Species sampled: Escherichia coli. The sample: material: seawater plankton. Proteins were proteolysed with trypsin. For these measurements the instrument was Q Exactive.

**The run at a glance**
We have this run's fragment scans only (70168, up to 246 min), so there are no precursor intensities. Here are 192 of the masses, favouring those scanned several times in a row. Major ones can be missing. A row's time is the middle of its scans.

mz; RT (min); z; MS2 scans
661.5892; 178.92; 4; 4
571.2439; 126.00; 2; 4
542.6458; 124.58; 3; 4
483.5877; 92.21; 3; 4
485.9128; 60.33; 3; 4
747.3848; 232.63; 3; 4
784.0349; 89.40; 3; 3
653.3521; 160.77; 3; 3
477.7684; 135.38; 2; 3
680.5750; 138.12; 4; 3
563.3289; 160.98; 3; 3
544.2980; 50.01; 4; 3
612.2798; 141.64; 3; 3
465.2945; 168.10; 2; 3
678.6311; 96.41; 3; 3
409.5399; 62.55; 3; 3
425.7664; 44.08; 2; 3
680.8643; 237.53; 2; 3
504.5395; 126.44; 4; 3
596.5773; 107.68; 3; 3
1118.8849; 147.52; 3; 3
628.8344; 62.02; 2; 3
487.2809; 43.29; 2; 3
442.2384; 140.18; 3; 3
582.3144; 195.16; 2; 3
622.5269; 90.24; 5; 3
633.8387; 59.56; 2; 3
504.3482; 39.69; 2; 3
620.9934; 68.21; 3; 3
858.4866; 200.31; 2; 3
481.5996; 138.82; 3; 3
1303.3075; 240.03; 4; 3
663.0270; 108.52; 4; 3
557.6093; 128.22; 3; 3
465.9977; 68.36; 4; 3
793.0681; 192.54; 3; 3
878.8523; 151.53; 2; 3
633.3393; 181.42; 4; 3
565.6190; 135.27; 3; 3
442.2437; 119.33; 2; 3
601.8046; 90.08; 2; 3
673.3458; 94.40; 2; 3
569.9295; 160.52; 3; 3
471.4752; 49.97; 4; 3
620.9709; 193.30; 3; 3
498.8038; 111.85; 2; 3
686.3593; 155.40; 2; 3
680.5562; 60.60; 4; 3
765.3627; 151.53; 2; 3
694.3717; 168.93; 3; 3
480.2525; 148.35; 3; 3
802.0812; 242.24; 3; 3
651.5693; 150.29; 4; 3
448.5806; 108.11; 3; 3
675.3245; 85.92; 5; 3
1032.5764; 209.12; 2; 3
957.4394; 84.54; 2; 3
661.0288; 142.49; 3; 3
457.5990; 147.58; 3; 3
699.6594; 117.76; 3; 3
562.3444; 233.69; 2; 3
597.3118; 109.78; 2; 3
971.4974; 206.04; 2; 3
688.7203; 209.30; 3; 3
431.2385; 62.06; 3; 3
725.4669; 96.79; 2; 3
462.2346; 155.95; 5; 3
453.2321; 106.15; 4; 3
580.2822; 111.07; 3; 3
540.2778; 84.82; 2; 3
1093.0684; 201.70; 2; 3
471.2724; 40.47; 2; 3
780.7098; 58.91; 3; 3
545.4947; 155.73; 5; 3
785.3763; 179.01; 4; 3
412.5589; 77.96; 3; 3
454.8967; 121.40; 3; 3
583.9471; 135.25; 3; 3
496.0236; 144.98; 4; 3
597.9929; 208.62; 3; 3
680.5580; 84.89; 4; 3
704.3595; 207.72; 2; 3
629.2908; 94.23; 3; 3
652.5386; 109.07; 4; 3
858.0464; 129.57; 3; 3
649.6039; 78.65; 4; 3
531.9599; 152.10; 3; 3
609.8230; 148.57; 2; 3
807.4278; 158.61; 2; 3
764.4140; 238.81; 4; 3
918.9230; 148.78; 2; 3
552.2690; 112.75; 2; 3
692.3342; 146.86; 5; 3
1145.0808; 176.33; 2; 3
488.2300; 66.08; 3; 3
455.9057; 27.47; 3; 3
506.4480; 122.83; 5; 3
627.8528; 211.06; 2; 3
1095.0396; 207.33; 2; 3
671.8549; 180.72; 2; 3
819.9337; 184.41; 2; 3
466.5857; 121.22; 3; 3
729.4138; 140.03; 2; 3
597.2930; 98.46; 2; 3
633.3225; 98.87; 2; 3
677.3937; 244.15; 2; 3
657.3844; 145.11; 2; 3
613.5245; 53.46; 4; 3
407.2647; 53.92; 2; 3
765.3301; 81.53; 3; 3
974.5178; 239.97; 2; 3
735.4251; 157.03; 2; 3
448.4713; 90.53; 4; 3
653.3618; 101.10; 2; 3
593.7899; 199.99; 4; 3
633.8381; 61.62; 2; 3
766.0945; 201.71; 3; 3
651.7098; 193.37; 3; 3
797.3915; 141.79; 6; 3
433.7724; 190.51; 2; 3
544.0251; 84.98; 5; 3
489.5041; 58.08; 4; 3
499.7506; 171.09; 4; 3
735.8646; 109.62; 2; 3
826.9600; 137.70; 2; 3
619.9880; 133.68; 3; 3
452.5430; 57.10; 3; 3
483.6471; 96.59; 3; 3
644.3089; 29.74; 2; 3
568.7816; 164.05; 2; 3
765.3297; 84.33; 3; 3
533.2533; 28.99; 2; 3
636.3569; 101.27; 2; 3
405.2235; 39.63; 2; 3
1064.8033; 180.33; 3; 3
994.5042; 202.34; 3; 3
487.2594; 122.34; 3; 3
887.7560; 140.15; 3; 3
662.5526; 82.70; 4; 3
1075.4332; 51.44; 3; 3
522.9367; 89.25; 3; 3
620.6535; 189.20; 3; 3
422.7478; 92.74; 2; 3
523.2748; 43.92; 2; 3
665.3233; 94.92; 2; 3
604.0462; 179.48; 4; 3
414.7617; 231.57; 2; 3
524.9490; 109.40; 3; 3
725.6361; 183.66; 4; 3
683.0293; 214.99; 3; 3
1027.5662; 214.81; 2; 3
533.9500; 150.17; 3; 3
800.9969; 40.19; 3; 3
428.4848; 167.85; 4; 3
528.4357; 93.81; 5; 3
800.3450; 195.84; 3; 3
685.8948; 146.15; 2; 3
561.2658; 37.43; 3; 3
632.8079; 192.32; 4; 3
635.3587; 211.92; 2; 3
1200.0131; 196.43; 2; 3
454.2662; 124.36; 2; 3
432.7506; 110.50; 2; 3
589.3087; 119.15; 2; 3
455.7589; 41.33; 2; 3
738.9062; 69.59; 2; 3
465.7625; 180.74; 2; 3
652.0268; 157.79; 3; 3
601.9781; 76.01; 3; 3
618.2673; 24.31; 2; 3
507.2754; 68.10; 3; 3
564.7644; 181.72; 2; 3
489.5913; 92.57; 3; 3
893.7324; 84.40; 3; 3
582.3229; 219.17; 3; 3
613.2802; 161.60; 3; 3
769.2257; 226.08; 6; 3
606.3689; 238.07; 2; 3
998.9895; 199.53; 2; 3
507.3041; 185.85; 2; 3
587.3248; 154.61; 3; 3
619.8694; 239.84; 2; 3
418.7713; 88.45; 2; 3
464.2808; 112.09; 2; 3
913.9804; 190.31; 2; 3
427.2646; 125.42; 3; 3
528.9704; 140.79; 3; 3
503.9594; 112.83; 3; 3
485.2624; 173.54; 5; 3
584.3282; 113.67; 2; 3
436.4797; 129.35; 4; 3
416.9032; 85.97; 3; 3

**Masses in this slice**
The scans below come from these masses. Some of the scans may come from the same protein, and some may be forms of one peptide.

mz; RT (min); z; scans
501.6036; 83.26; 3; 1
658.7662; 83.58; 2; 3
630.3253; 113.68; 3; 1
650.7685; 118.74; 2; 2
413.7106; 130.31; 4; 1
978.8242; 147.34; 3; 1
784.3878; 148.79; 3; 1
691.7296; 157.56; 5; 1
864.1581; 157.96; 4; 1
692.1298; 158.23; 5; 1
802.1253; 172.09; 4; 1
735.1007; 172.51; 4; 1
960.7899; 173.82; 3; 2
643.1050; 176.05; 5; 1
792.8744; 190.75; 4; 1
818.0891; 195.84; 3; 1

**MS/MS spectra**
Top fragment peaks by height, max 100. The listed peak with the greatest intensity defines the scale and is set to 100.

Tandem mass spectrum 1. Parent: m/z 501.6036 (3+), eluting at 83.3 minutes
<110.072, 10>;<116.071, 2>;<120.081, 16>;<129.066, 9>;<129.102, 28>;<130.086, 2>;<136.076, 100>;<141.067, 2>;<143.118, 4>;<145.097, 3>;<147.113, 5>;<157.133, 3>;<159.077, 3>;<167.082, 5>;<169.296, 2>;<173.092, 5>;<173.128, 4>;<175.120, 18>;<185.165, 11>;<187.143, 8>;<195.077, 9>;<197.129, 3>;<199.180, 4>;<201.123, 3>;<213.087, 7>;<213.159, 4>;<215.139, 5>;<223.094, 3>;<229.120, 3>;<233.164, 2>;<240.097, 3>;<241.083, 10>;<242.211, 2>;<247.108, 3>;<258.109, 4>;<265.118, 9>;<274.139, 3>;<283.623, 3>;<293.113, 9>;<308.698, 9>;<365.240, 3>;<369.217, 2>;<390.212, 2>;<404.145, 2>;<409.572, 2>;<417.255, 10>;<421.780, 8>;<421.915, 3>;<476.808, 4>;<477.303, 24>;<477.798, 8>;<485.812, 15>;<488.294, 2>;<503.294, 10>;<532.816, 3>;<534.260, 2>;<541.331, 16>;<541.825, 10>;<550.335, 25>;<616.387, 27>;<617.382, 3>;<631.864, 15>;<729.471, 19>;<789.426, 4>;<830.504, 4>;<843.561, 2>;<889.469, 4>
Ranked matches:
1. (pyro)-QEYEQLIAKNRK | confident
What each peak is: 129.102 = y1-H2O+, 130.086 = y1-NH3+, 136.076 = Y immonium, 147.113 = y1+, 213.087 = a2+, 240.097 = int EQ-H2O, 241.083 = b2+, 258.109 = int EQ, 265.118 = int EY-CO, 293.113 = int EY, 308.698 = y5++, 365.240 = y6++, 404.145 = b3+, 417.255 = y3+, 421.780 = y7++, 477.303 = y8-NH3++, 485.812 = y8++, 541.331 = y9-H2O++, 541.825 = y9-NH3++, 550.335 = y9++, 616.387 = y5+, 631.864 = y10++, 729.471 = y6+

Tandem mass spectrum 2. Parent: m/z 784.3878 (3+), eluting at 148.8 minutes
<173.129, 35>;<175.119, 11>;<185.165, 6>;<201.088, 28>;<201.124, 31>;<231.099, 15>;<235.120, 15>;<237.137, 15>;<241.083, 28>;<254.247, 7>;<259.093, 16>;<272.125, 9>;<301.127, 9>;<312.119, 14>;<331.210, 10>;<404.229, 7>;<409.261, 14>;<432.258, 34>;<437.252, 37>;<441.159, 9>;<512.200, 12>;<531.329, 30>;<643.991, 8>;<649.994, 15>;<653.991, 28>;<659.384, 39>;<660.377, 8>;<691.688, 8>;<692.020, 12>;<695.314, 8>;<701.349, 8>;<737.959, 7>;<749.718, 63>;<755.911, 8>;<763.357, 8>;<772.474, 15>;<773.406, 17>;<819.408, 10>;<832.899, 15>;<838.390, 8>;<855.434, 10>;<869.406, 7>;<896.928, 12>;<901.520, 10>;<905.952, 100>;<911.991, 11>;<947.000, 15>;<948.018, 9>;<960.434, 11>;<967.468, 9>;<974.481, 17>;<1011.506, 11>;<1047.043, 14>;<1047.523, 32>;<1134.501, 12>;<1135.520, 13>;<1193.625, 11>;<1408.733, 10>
Ranked matches:
1. EEAEALYHSKYEELQVTVGR | confident
What each peak is: 175.119 = y1+, 231.099 = a2+, 241.083 = b2-H2O+, 259.093 = b2+, 272.125 = int AEA, 312.119 = b3-H2O+, 331.210 = y3+, 432.258 = y4+, 441.159 = b4-H2O+, 512.200 = b5-H2O+, 531.329 = y5+, 659.384 = y6+, 772.474 = y7+, 773.406 = y13++, 838.390 = b14-NH3++, 901.520 = y8+, 947.000 = y16++, 1011.506 = y17++, 1047.043 = y18++, 1193.625 = y10+, 1408.733 = y12+

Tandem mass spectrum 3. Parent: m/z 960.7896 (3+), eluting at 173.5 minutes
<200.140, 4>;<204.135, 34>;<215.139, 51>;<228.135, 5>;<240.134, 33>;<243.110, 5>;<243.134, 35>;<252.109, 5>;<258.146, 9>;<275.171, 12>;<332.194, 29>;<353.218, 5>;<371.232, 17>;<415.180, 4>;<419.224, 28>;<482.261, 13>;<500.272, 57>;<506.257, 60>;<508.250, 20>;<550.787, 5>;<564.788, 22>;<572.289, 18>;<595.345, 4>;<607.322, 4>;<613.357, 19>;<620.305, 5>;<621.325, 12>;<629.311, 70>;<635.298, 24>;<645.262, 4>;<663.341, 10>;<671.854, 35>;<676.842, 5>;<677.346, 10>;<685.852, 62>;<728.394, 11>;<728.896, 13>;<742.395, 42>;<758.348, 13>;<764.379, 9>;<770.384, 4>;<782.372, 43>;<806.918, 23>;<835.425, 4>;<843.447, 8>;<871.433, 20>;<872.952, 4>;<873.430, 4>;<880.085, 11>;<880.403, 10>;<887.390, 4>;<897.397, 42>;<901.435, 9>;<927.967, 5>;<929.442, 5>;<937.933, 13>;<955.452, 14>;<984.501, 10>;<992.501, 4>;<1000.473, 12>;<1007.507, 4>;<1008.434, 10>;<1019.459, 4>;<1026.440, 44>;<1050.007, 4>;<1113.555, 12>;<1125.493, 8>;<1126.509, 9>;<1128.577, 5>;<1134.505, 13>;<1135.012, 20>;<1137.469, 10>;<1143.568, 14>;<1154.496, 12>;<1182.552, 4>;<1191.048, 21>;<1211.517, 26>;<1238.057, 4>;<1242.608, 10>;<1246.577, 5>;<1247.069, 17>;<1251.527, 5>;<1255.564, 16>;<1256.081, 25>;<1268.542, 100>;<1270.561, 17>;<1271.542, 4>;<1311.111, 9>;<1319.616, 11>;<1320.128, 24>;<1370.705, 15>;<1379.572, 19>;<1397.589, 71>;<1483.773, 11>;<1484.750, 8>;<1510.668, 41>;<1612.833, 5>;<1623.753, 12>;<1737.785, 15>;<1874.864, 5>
Ranked matches:
1. LEKEIETYHNLLEGGQEDFESSGAGK | confident
What each peak is: 200.140 = int NL-CO, 204.135 = y2+, 215.139 = a2+, 228.135 = int NL, 243.110 = int GGQ, 243.134 = b2+, 252.109 = int HN, 258.146 = y3-NH3+, 275.171 = y3+, 332.194 = y4+, 353.218 = b3-H2O+, 371.232 = b3+, 419.224 = y5+, 482.261 = b4-H2O+, 500.272 = b4+, 506.257 = y6+, 572.289 = b9++, 595.345 = b5-H2O+, 613.357 = b5+, 620.305 = b10-H2O++, 629.311 = b10++, 635.298 = y7+, 676.842 = b11-H2O++, 677.346 = b11-NH3++, 685.852 = b11++, 742.395 = b6+, 782.372 = y8+, 806.918 = b13++, 835.425 = b14++, 843.447 = b7+, 880.085 = y24+++, 897.397 = y9+, 927.967 = b16++, 937.933 = y18++, 992.501 = b17++, 1008.434 = y10-H2O+, 1019.459 = y19++, 1026.440 = y10+, 1050.007 = b18++, 1125.493 = y21-H2O++, 1134.505 = y21++, 1135.012 = y21++ isotope, 1137.469 = y11-NH3+, 1143.568 = b9+, 1154.496 = y11+, 1182.552 = y22-NH3++, 1191.048 = y22++, 1211.517 = y12+, 1246.577 = y23-H2O++, 1247.069 = y23-NH3++, 1251.527 = y13-NH3+, 1255.564 = y23++, 1268.542 = y13+, 1311.111 = y24-NH3++, 1319.616 = y24++, 1320.128 = y24++ isotope, 1370.705 = b11+, 1379.572 = y14-H2O+, 1397.589 = y14+, 1483.773 = b12+, 1510.668 = y15+, 1612.833 = b13+, 1623.753 = y16+, 1737.785 = y17+, 1874.864 = y18+

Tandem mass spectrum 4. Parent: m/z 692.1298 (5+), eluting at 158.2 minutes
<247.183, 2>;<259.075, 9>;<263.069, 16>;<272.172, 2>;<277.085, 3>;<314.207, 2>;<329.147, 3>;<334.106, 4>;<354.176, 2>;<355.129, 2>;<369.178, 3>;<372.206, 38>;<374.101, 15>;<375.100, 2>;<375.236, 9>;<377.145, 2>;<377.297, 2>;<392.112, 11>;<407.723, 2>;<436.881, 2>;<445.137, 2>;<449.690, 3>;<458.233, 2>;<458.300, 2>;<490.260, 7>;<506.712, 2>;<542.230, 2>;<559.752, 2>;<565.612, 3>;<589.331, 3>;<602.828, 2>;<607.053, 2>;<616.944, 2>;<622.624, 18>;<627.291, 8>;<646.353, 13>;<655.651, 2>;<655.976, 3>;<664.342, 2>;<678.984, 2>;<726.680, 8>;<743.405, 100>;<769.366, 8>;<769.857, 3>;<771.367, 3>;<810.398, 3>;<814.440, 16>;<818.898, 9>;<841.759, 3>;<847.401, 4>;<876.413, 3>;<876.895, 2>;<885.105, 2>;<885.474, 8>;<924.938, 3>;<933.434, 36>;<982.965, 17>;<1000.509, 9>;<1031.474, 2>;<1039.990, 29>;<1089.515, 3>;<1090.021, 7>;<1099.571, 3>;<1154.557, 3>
Ranked matches:
1. KNHEEEMNALRGQVGGDVNVEM(ox)DAAPGVDLSR picked at isotope +3 | confident
What each peak is: 259.075 = int EM(ox)-H2O, 263.069 = int M(ox)D, 277.085 = int EM(ox), 329.147 = int DVN, 334.106 = int M(ox)DA, 369.178 = int PGVD, 372.206 = y7++, 374.101 = int EM(ox)D-H2O, 375.236 = y3+, 392.112 = int EM(ox)D, 407.723 = y8++, 449.690 = b7++, 490.260 = y4+, 506.712 = b8++, 542.230 = b9++, 589.331 = y5+, 622.624 = b17+++, 646.353 = y6+, 655.651 = b18+++, 726.680 = b20+++, 743.405 = y7+, 769.366 = b13++, 814.440 = y8+, 818.898 = b14++, 847.401 = b15++, 885.474 = y9+, 933.434 = b17++, 982.965 = b18++, 1000.509 = y10+, 1031.474 = b19-NH3++, 1039.990 = b19++, 1089.515 = b20++, 1090.021 = b20++ isotope

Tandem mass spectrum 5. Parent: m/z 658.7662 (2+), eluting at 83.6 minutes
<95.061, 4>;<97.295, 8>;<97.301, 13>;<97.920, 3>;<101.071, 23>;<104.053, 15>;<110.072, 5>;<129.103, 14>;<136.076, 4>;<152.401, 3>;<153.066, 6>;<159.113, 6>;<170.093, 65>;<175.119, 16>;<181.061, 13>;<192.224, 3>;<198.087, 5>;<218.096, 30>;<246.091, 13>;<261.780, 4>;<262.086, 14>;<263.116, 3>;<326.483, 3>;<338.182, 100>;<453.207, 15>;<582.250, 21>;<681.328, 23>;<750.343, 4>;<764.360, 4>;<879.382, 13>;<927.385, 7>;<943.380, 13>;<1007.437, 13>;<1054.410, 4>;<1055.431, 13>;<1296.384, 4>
Ranked matches:
1. NMQDM(ox)VEDYR | leaning
2. NM(ox)QDMVEDYR | doubtful
What each peak is for the leading candidate: 101.071 = Q immonium, 104.053 = M immonium, 136.076 = Y immonium, 175.119 = y1+, 218.096 = a2+, 246.091 = b2+, 338.182 = y2+, 453.207 = y3+, 582.250 = y4+, 681.328 = y5+, 764.360 = y6-CH4SO+, 879.382 = y7-CH4SO+, 943.380 = y7+, 1007.437 = y8-CH4SO+, 1054.410 = y8-NH3+

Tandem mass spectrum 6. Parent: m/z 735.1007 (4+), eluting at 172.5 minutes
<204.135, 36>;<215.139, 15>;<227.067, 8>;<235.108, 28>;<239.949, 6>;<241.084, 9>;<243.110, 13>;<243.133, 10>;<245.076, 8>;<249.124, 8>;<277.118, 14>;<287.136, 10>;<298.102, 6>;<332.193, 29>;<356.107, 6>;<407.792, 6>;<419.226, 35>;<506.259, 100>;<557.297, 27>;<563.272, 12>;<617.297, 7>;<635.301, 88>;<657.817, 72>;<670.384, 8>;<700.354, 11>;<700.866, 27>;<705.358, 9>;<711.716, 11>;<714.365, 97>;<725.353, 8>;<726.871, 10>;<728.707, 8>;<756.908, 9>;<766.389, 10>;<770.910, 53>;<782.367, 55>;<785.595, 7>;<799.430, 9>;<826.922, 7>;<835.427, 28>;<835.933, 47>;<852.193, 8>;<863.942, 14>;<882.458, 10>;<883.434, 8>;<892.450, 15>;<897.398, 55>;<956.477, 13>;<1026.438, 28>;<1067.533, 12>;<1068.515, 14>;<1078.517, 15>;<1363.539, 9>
Compared with scan 3, this peptide measures about 57.03 Da heavier. Shared peaks include scan 3's y2+, y4+, y5+, y6+, y7+, y8+, y9+ and y10+. Moved by the same mass, divided by the ion's charge: that scan's b4+ to 557.297, b5+ to 670.384, b6+ to 799.430, b10++ to 657.817, b11++ to 714.365.
Ranked matches:
1. LEK(cam)EIETYHNLLEGGQEDFESSGAGK | tentative
2. LEKE(cam)IETYHNLLEGGQEDFESSGAGK | doubtful
What each peak is for the leading candidate: 204.135 = y2+, 215.139 = a2+, 227.067 = int ED-H2O, 243.110 = int GGQ, 243.133 = b2+, 245.076 = int ED, 249.124 = int FE-CO, 277.118 = int FE, 332.193 = y4+, 419.226 = y5+, 506.259 = y6+, 557.297 = b4+, 617.297 = y7-H2O+, 635.301 = y7+, 657.817 = b10++, 670.384 = b5+, 705.358 = b11-H2O++, 714.365 = b11++, 770.910 = b12++, 782.367 = y8+, 799.430 = b6+, 826.922 = b13-NH3++, 835.427 = b13++, 835.933 = b13++ isotope, 863.942 = b14++, 882.458 = b7-H2O+, 883.434 = b7-NH3+, 892.450 = b15++, 897.398 = y9+, 956.477 = b16++, 1026.438 = y10+, 1078.517 = b18++

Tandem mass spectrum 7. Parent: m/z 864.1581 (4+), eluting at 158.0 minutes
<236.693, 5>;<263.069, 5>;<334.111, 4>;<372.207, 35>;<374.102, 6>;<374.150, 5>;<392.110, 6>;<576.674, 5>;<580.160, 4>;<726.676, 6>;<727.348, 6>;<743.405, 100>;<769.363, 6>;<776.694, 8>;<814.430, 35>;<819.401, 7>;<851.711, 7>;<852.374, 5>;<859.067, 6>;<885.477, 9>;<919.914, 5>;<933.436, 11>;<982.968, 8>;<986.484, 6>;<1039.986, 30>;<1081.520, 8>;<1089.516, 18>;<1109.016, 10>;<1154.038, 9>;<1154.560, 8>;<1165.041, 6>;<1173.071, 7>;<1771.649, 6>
Ranked matches:
1. KNHEEEMNALRGQVGGDVNVEM(ox)DAAPGVDLSR | fairly confident
What each peak is: 263.069 = int M(ox)D, 372.207 = y7++, 374.102 = int EM(ox)D-H2O, 392.110 = int EM(ox)D, 726.676 = b20+++, 743.405 = y7+, 769.363 = b13++, 814.430 = y8+, 885.477 = y9+, 933.436 = b17++, 982.968 = b18++, 1039.986 = b19++, 1089.516 = b20++, 1154.038 = b21++

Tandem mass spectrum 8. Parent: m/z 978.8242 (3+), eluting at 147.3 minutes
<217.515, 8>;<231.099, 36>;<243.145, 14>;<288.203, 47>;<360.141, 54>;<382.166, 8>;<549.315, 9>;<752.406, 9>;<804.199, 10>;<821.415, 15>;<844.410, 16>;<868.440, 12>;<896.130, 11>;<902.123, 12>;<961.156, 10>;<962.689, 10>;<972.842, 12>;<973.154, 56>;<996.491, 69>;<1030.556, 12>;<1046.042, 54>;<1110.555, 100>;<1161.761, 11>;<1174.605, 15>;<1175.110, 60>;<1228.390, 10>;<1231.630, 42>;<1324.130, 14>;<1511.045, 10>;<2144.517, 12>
Ranked matches:
1. TEELNKEVASNSELVQSSRSEVTELR | fairly confident
What each peak is: 231.099 = b2+, 243.145 = int NK, 288.203 = y2+, 360.141 = b3+, 752.406 = y13++, 844.410 = b7+, 972.842 = prec-H2O+++, 973.154 = prec-NH3+++, 996.491 = y18++, 1046.042 = y19++, 1110.555 = y20++, 1174.605 = y21++, 1231.630 = y22++, 1324.130 = b24++

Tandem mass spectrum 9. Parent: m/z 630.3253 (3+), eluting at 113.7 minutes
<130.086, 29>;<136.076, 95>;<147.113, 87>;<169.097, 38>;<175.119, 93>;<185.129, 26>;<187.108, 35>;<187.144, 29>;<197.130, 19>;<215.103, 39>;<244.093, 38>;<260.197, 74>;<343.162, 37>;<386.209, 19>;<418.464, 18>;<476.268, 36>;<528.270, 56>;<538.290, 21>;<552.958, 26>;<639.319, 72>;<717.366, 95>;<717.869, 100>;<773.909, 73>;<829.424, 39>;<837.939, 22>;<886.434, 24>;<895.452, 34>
Ranked matches:
1. VDQLK(fo)SDQSRLDSELK | fairly confident
What each peak is: 130.086 = y1-NH3+, 147.113 = y1+, 187.108 = a2+, 215.103 = b2+, 244.093 = int DQ, 260.197 = y2+, 343.162 = b3+, 476.268 = y4+, 538.290 = y9++, 639.319 = y11++, 717.366 = y12++, 717.869 = y12++ isotope, 773.909 = y13++, 829.424 = y14-NH3++, 837.939 = y14++, 895.452 = y15++

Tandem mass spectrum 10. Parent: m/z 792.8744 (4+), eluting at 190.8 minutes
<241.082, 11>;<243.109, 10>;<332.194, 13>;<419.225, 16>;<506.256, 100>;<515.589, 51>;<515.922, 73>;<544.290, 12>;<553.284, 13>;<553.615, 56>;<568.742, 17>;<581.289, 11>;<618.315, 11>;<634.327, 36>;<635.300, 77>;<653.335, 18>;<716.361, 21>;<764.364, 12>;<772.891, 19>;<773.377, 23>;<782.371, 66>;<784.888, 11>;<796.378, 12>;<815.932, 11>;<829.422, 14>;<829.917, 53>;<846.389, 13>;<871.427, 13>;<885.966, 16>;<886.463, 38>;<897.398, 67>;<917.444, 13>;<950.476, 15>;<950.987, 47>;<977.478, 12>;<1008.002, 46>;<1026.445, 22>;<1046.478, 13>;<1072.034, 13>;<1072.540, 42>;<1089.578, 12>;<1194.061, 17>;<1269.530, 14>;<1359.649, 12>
Against scan 3, the neutral mass is about 288.12 Da heavier. Shared peaks include scan 3's y4+, y5+, y6+, y7+, y8+, y9+ and y10+. Moved by the same mass, divided by the ion's charge: that scan's b10++ to 773.377 (b12++ here), b11++ to 829.917 (b13++ here), b13++ to 950.987 (b15++ here), b16++ to 1072.034 (b18++ here), b18++ to 1194.061 (b20++ here).
Ranked matches:
1. MRLEKEIETYHN(deam)LLEGGQEDFESSGAGK | leaning
What each peak is: 243.109 = int GGQ, 332.194 = y4+, 419.225 = y5+, 506.256 = y6+, 515.922 = b12+++, 553.615 = b13+++, 568.742 = y11-H2O++, 634.327 = b15+++, 635.300 = y7+, 653.335 = b16+++, 764.364 = y8-H2O+, 773.377 = b12++, 782.371 = y8+, 796.378 = b20+++, 829.917 = b13++, 886.463 = b14++, 897.398 = y9+, 950.987 = b15++, 1008.002 = b17++, 1026.445 = y10+, 1072.034 = b18++, 1194.061 = b20++

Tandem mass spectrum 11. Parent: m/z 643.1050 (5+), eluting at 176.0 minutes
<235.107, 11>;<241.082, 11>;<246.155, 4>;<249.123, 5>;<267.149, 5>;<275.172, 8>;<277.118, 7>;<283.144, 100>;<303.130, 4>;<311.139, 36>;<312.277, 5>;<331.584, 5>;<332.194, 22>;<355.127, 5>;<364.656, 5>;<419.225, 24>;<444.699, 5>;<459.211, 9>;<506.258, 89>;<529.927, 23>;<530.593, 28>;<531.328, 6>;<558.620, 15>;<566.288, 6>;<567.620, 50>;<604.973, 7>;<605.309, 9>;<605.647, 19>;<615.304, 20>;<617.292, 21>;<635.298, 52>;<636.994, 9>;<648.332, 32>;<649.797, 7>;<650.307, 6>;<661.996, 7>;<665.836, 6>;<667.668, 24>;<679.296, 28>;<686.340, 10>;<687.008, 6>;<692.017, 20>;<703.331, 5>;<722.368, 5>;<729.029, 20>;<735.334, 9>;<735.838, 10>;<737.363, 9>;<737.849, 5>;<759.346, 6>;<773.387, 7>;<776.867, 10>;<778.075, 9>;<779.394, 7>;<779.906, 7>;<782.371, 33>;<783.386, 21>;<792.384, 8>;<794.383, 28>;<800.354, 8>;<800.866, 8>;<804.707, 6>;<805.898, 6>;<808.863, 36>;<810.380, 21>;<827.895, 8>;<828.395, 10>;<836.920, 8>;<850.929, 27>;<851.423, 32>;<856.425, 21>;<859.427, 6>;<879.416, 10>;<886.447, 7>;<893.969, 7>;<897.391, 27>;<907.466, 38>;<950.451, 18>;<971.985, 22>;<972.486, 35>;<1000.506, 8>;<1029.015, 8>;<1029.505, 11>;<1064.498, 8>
Relative to scan 3, this peptide measures about 331.14 Da heavier. The peaks in common include scan 3's y3+, y4+, y5+, y6+, y7+, y8+ and y9+. Shifted by that mass, divided by the ion's charge: scan 3's b9++ to 737.849 (b11++ here), b11++ to 851.423 (b13++ here), b13++ to 972.486 (b15++ here).
Ranked matches:
1. M(ox)RLEK(fo)EIETYHNLLEGGQEDFESSGAGK | tentative
2. M(ox)RLEKEIET(fo)YHNLLEGGQEDFESSGAGK | doubtful
3. (fo)-M(ox)RLEKEIETYHNLLEGGQEDFESSGAGK | doubtful
What each peak is for the leading candidate: 275.172 = y3+, 303.130 = int SSGA, 332.194 = y4+, 419.225 = y5+, 506.258 = y6+, 605.647 = b14+++, 617.292 = y7-H2O+, 635.298 = y7+, 667.668 = b16+++, 737.849 = b11++, 782.371 = y8+, 794.383 = y22+++, 851.423 = b13++, 897.391 = y9+, 972.486 = b15++, 1029.505 = b17++

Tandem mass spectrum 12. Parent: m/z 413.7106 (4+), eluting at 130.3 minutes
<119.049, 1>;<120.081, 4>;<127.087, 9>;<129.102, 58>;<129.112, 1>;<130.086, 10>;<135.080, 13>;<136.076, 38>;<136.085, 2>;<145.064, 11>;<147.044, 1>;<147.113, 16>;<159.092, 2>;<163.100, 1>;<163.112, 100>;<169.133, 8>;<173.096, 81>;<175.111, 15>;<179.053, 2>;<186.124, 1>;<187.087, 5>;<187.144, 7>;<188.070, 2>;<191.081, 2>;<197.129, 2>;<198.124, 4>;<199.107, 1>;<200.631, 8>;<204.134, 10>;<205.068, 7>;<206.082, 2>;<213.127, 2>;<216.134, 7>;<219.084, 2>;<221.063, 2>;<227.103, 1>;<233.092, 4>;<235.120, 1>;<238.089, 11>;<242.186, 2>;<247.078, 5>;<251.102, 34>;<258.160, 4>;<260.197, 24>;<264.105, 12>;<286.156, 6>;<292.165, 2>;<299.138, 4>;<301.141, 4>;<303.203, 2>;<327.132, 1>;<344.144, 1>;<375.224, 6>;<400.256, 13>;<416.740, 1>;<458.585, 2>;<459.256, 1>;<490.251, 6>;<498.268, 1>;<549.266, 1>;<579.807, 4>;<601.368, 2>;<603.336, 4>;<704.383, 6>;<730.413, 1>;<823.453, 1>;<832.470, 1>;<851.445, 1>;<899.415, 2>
Ranked matches:
1. DYSKYYKTIDDLK | confident
What each peak is: 129.102 = y1-H2O+, 130.086 = y1-NH3+, 136.076 = Y immonium, 147.113 = y1+, 242.186 = y2-H2O+, 251.102 = a2+, 260.197 = y2+, 344.144 = int IDD, 375.224 = y3+, 416.740 = y7++, 458.585 = y11+++, 490.251 = y4+, 498.268 = y8++, 579.807 = y9++, 603.336 = y5+, 704.383 = y6+, 832.470 = y7+

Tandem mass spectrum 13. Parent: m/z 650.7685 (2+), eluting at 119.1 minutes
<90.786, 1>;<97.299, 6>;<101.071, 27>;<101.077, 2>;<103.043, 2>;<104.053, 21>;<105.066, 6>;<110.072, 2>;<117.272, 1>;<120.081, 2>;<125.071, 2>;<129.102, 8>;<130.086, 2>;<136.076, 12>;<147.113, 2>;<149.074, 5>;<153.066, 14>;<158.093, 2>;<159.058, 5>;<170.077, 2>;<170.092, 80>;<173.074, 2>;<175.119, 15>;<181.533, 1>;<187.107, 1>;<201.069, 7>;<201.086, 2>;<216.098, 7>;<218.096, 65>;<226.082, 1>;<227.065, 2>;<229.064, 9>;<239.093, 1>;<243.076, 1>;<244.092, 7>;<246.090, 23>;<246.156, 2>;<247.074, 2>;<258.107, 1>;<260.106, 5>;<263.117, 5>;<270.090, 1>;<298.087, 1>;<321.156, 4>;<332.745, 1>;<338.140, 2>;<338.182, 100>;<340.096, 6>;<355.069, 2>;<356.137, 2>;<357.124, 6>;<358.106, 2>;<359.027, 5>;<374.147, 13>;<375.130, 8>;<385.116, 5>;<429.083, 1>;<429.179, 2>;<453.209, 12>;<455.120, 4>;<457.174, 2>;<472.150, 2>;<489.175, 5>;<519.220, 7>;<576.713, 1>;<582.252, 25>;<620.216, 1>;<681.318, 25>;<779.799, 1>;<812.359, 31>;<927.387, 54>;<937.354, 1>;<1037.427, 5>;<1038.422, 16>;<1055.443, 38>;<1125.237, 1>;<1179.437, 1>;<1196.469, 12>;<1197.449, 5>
Ranked matches:
1. NMQDMVEDYR | confident
What each peak is: 101.071 = Q immonium, 104.053 = M immonium, 136.076 = Y immonium, 158.093 = y1-NH3+, 175.119 = y1+, 216.098 = int QD-CO, 218.096 = a2+, 229.064 = b2-NH3+, 244.092 = int QD, 246.090 = b2+, 247.074 = int DM, 260.106 = int MQ, 321.156 = y2-NH3+, 338.182 = y2+, 356.137 = b3-H2O+, 357.124 = b3-NH3+, 374.147 = b3+, 375.130 = int MQD, 453.209 = y3+, 472.150 = b4-NH3+, 489.175 = b4+, 519.220 = y8-H2O++, 582.252 = y4+, 620.216 = b5+, 681.318 = y5+, 812.359 = y6+, 927.387 = y7+, 1037.427 = y8-H2O+, 1038.422 = y8-NH3+, 1055.443 = y8+

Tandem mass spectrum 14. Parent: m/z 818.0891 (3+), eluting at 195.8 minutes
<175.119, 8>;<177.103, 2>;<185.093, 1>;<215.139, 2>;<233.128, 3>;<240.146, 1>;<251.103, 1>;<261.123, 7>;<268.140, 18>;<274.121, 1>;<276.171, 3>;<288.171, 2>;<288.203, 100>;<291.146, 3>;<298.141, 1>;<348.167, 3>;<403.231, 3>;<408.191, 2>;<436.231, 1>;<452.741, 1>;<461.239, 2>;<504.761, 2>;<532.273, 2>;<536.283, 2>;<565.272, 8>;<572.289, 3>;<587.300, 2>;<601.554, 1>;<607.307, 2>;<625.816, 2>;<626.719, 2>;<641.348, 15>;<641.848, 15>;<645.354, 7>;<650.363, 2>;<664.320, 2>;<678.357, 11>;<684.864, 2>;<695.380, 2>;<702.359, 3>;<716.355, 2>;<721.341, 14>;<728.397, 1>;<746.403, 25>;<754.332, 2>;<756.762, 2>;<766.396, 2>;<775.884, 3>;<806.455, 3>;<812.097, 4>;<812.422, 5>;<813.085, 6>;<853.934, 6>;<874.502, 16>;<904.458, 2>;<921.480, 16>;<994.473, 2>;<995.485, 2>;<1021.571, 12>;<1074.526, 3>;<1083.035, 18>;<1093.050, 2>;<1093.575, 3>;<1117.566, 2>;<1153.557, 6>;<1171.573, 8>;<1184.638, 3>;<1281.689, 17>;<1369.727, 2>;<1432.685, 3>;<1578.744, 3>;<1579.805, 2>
Ranked matches:
1. (pyro)-QRPAEIKDYSPYFKTIEDLR | confident
What each peak is: 175.119 = y1+, 185.093 = int SP, 215.139 = int TI, 233.128 = int PY-CO, 240.146 = a2+, 251.103 = int YS, 261.123 = int PY, 268.140 = b2+, 276.171 = int FK, 288.203 = y2+, 298.141 = int PAE, 348.167 = b3-NH3+, 403.231 = y3+, 408.191 = int PYF, 436.231 = b4+, 461.239 = b8++, 532.273 = y4+, 565.272 = b5+, 625.816 = b11-H2O++, 641.348 = y10++, 641.848 = y10++ isotope, 645.354 = y5+, 650.363 = a6+, 678.357 = b6+, 684.864 = y11++, 716.355 = b12++, 728.397 = y6-H2O+, 746.403 = y6+, 766.396 = y12++, 806.455 = b7+, 812.097 = prec-H2O+++, 812.422 = prec-NH3+++, 853.934 = b14++, 874.502 = y7+, 904.458 = b15++, 921.480 = b8+, 1021.571 = y8+, 1074.526 = b18-NH3++, 1083.035 = b18++, 1153.557 = b10-H2O+, 1171.573 = b10+, 1184.638 = y9+, 1281.689 = y10+, 1578.744 = b13+

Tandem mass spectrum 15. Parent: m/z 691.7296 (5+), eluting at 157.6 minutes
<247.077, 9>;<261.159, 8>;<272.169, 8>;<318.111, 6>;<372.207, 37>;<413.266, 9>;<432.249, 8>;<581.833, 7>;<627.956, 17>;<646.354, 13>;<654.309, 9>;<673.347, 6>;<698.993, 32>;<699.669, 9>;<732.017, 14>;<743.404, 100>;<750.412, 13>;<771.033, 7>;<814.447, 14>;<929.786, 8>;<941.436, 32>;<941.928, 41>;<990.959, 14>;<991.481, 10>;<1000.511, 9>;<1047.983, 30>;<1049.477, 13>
Ranked matches:
1. KNHEEEM(ox)NALRGQVGGDVNVEMDAAPGVDLSR picked at isotope +1 | fairly confident
2. KNHEEEM(ox)LALRGQTGGDVNVEMDAAPGVDLSR | doubtful
What each peak is for the leading candidate: 247.077 = int MD, 318.111 = int MDA, 372.207 = y7++, 627.956 = b17+++, 646.354 = y6+, 698.993 = b19+++, 732.017 = b20+++, 743.404 = y7+, 814.447 = y8+, 941.436 = b17++, 990.959 = b18++, 1000.511 = y10+, 1047.983 = b19++

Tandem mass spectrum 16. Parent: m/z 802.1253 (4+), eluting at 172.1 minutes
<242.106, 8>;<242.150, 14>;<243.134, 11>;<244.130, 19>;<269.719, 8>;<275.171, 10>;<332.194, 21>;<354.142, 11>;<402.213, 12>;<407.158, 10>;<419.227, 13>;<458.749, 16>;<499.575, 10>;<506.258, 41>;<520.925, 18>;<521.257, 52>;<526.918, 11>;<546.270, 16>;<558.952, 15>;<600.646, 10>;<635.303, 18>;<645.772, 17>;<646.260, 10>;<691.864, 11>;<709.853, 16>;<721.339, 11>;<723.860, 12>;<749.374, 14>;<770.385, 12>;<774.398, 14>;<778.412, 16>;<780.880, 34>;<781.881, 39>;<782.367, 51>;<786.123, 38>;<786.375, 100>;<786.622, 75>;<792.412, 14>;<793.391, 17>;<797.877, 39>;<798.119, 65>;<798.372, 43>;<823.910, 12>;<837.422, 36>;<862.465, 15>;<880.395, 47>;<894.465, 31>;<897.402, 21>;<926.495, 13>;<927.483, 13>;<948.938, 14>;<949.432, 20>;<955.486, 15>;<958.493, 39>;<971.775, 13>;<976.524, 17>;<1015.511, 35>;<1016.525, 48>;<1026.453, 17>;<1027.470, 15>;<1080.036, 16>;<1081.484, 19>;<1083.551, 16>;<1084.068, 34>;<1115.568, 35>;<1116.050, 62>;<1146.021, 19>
Against scan 3, the neutral mass is about 325.13 Da heavier. Shared peaks include that scan's y3+, y4+, y5+, y6+, y7+, y8+ and y9+.
Ranked matches:
1. M(ox)RLEKEIETYHNLLEGGQEDFESSGAGK + a sodium ion in place of a proton (+21.982 Da) (site open) | fairly confident
What each peak is: 275.171 = y3+, 332.194 = y4+, 402.213 = b6++, 419.227 = y5+, 458.749 = b7++, 506.258 = y6+, 520.925 = b12+++, 546.270 = b4+, 635.303 = y7+, 645.772 = y13++, 723.860 = b11++, 780.880 = b12++, 782.367 = y8+, 786.123 = prec-CH4SO++++, 786.375 = b6-NH3+, 797.877 = prec-NH3++++, 837.422 = b13++, 880.395 = y17++, 897.402 = y9+, 948.938 = y18++, 949.432 = y18++ isotope, 958.493 = b15++, 1015.511 = b17++

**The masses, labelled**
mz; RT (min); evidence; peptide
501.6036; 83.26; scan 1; (pyro)-QEYEQLIAKNRK
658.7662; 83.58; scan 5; NMQDM(ox)VEDYR (site uncertain)
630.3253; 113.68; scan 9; VDQLK(fo)SDQSRLDSELK
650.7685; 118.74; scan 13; NMQDMVEDYR
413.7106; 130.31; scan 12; DYSKYYKTIDDLK
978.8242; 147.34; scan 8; TEELNKEVASNSELVQSSRSEVTELR
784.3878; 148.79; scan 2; EEAEALYHSKYEELQVTVGR
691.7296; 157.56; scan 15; KNHEEEM(ox)NALRGQVGGDVNVEMDAAPGVDLSR picked at isotope +1
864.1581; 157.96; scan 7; KNHEEEMNALRGQVGGDVNVEM(ox)DAAPGVDLSR
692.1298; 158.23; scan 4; KNHEEEMNALRGQVGGDVNVEM(ox)DAAPGVDLSR picked at isotope +3
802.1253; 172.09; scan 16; M(ox)RLEKEIETYHNLLEGGQEDFESSGAGK + a sodium ion in place of a proton (+21.982 Da) (site open)
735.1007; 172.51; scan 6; LEK(cam)EIETYHNLLEGGQEDFESSGAGK (uncertain)
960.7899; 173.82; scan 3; LEKEIETYHNLLEGGQEDFESSGAGK
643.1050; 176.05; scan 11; M(ox)RLEK(fo)EIETYHNLLEGGQEDFESSGAGK (uncertain)
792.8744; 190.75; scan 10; MRLEKEIETYHN(deam)LLEGGQEDFESSGAGK (uncertain)
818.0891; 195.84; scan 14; (pyro)-QRPAEIKDYSPYFKTIEDLR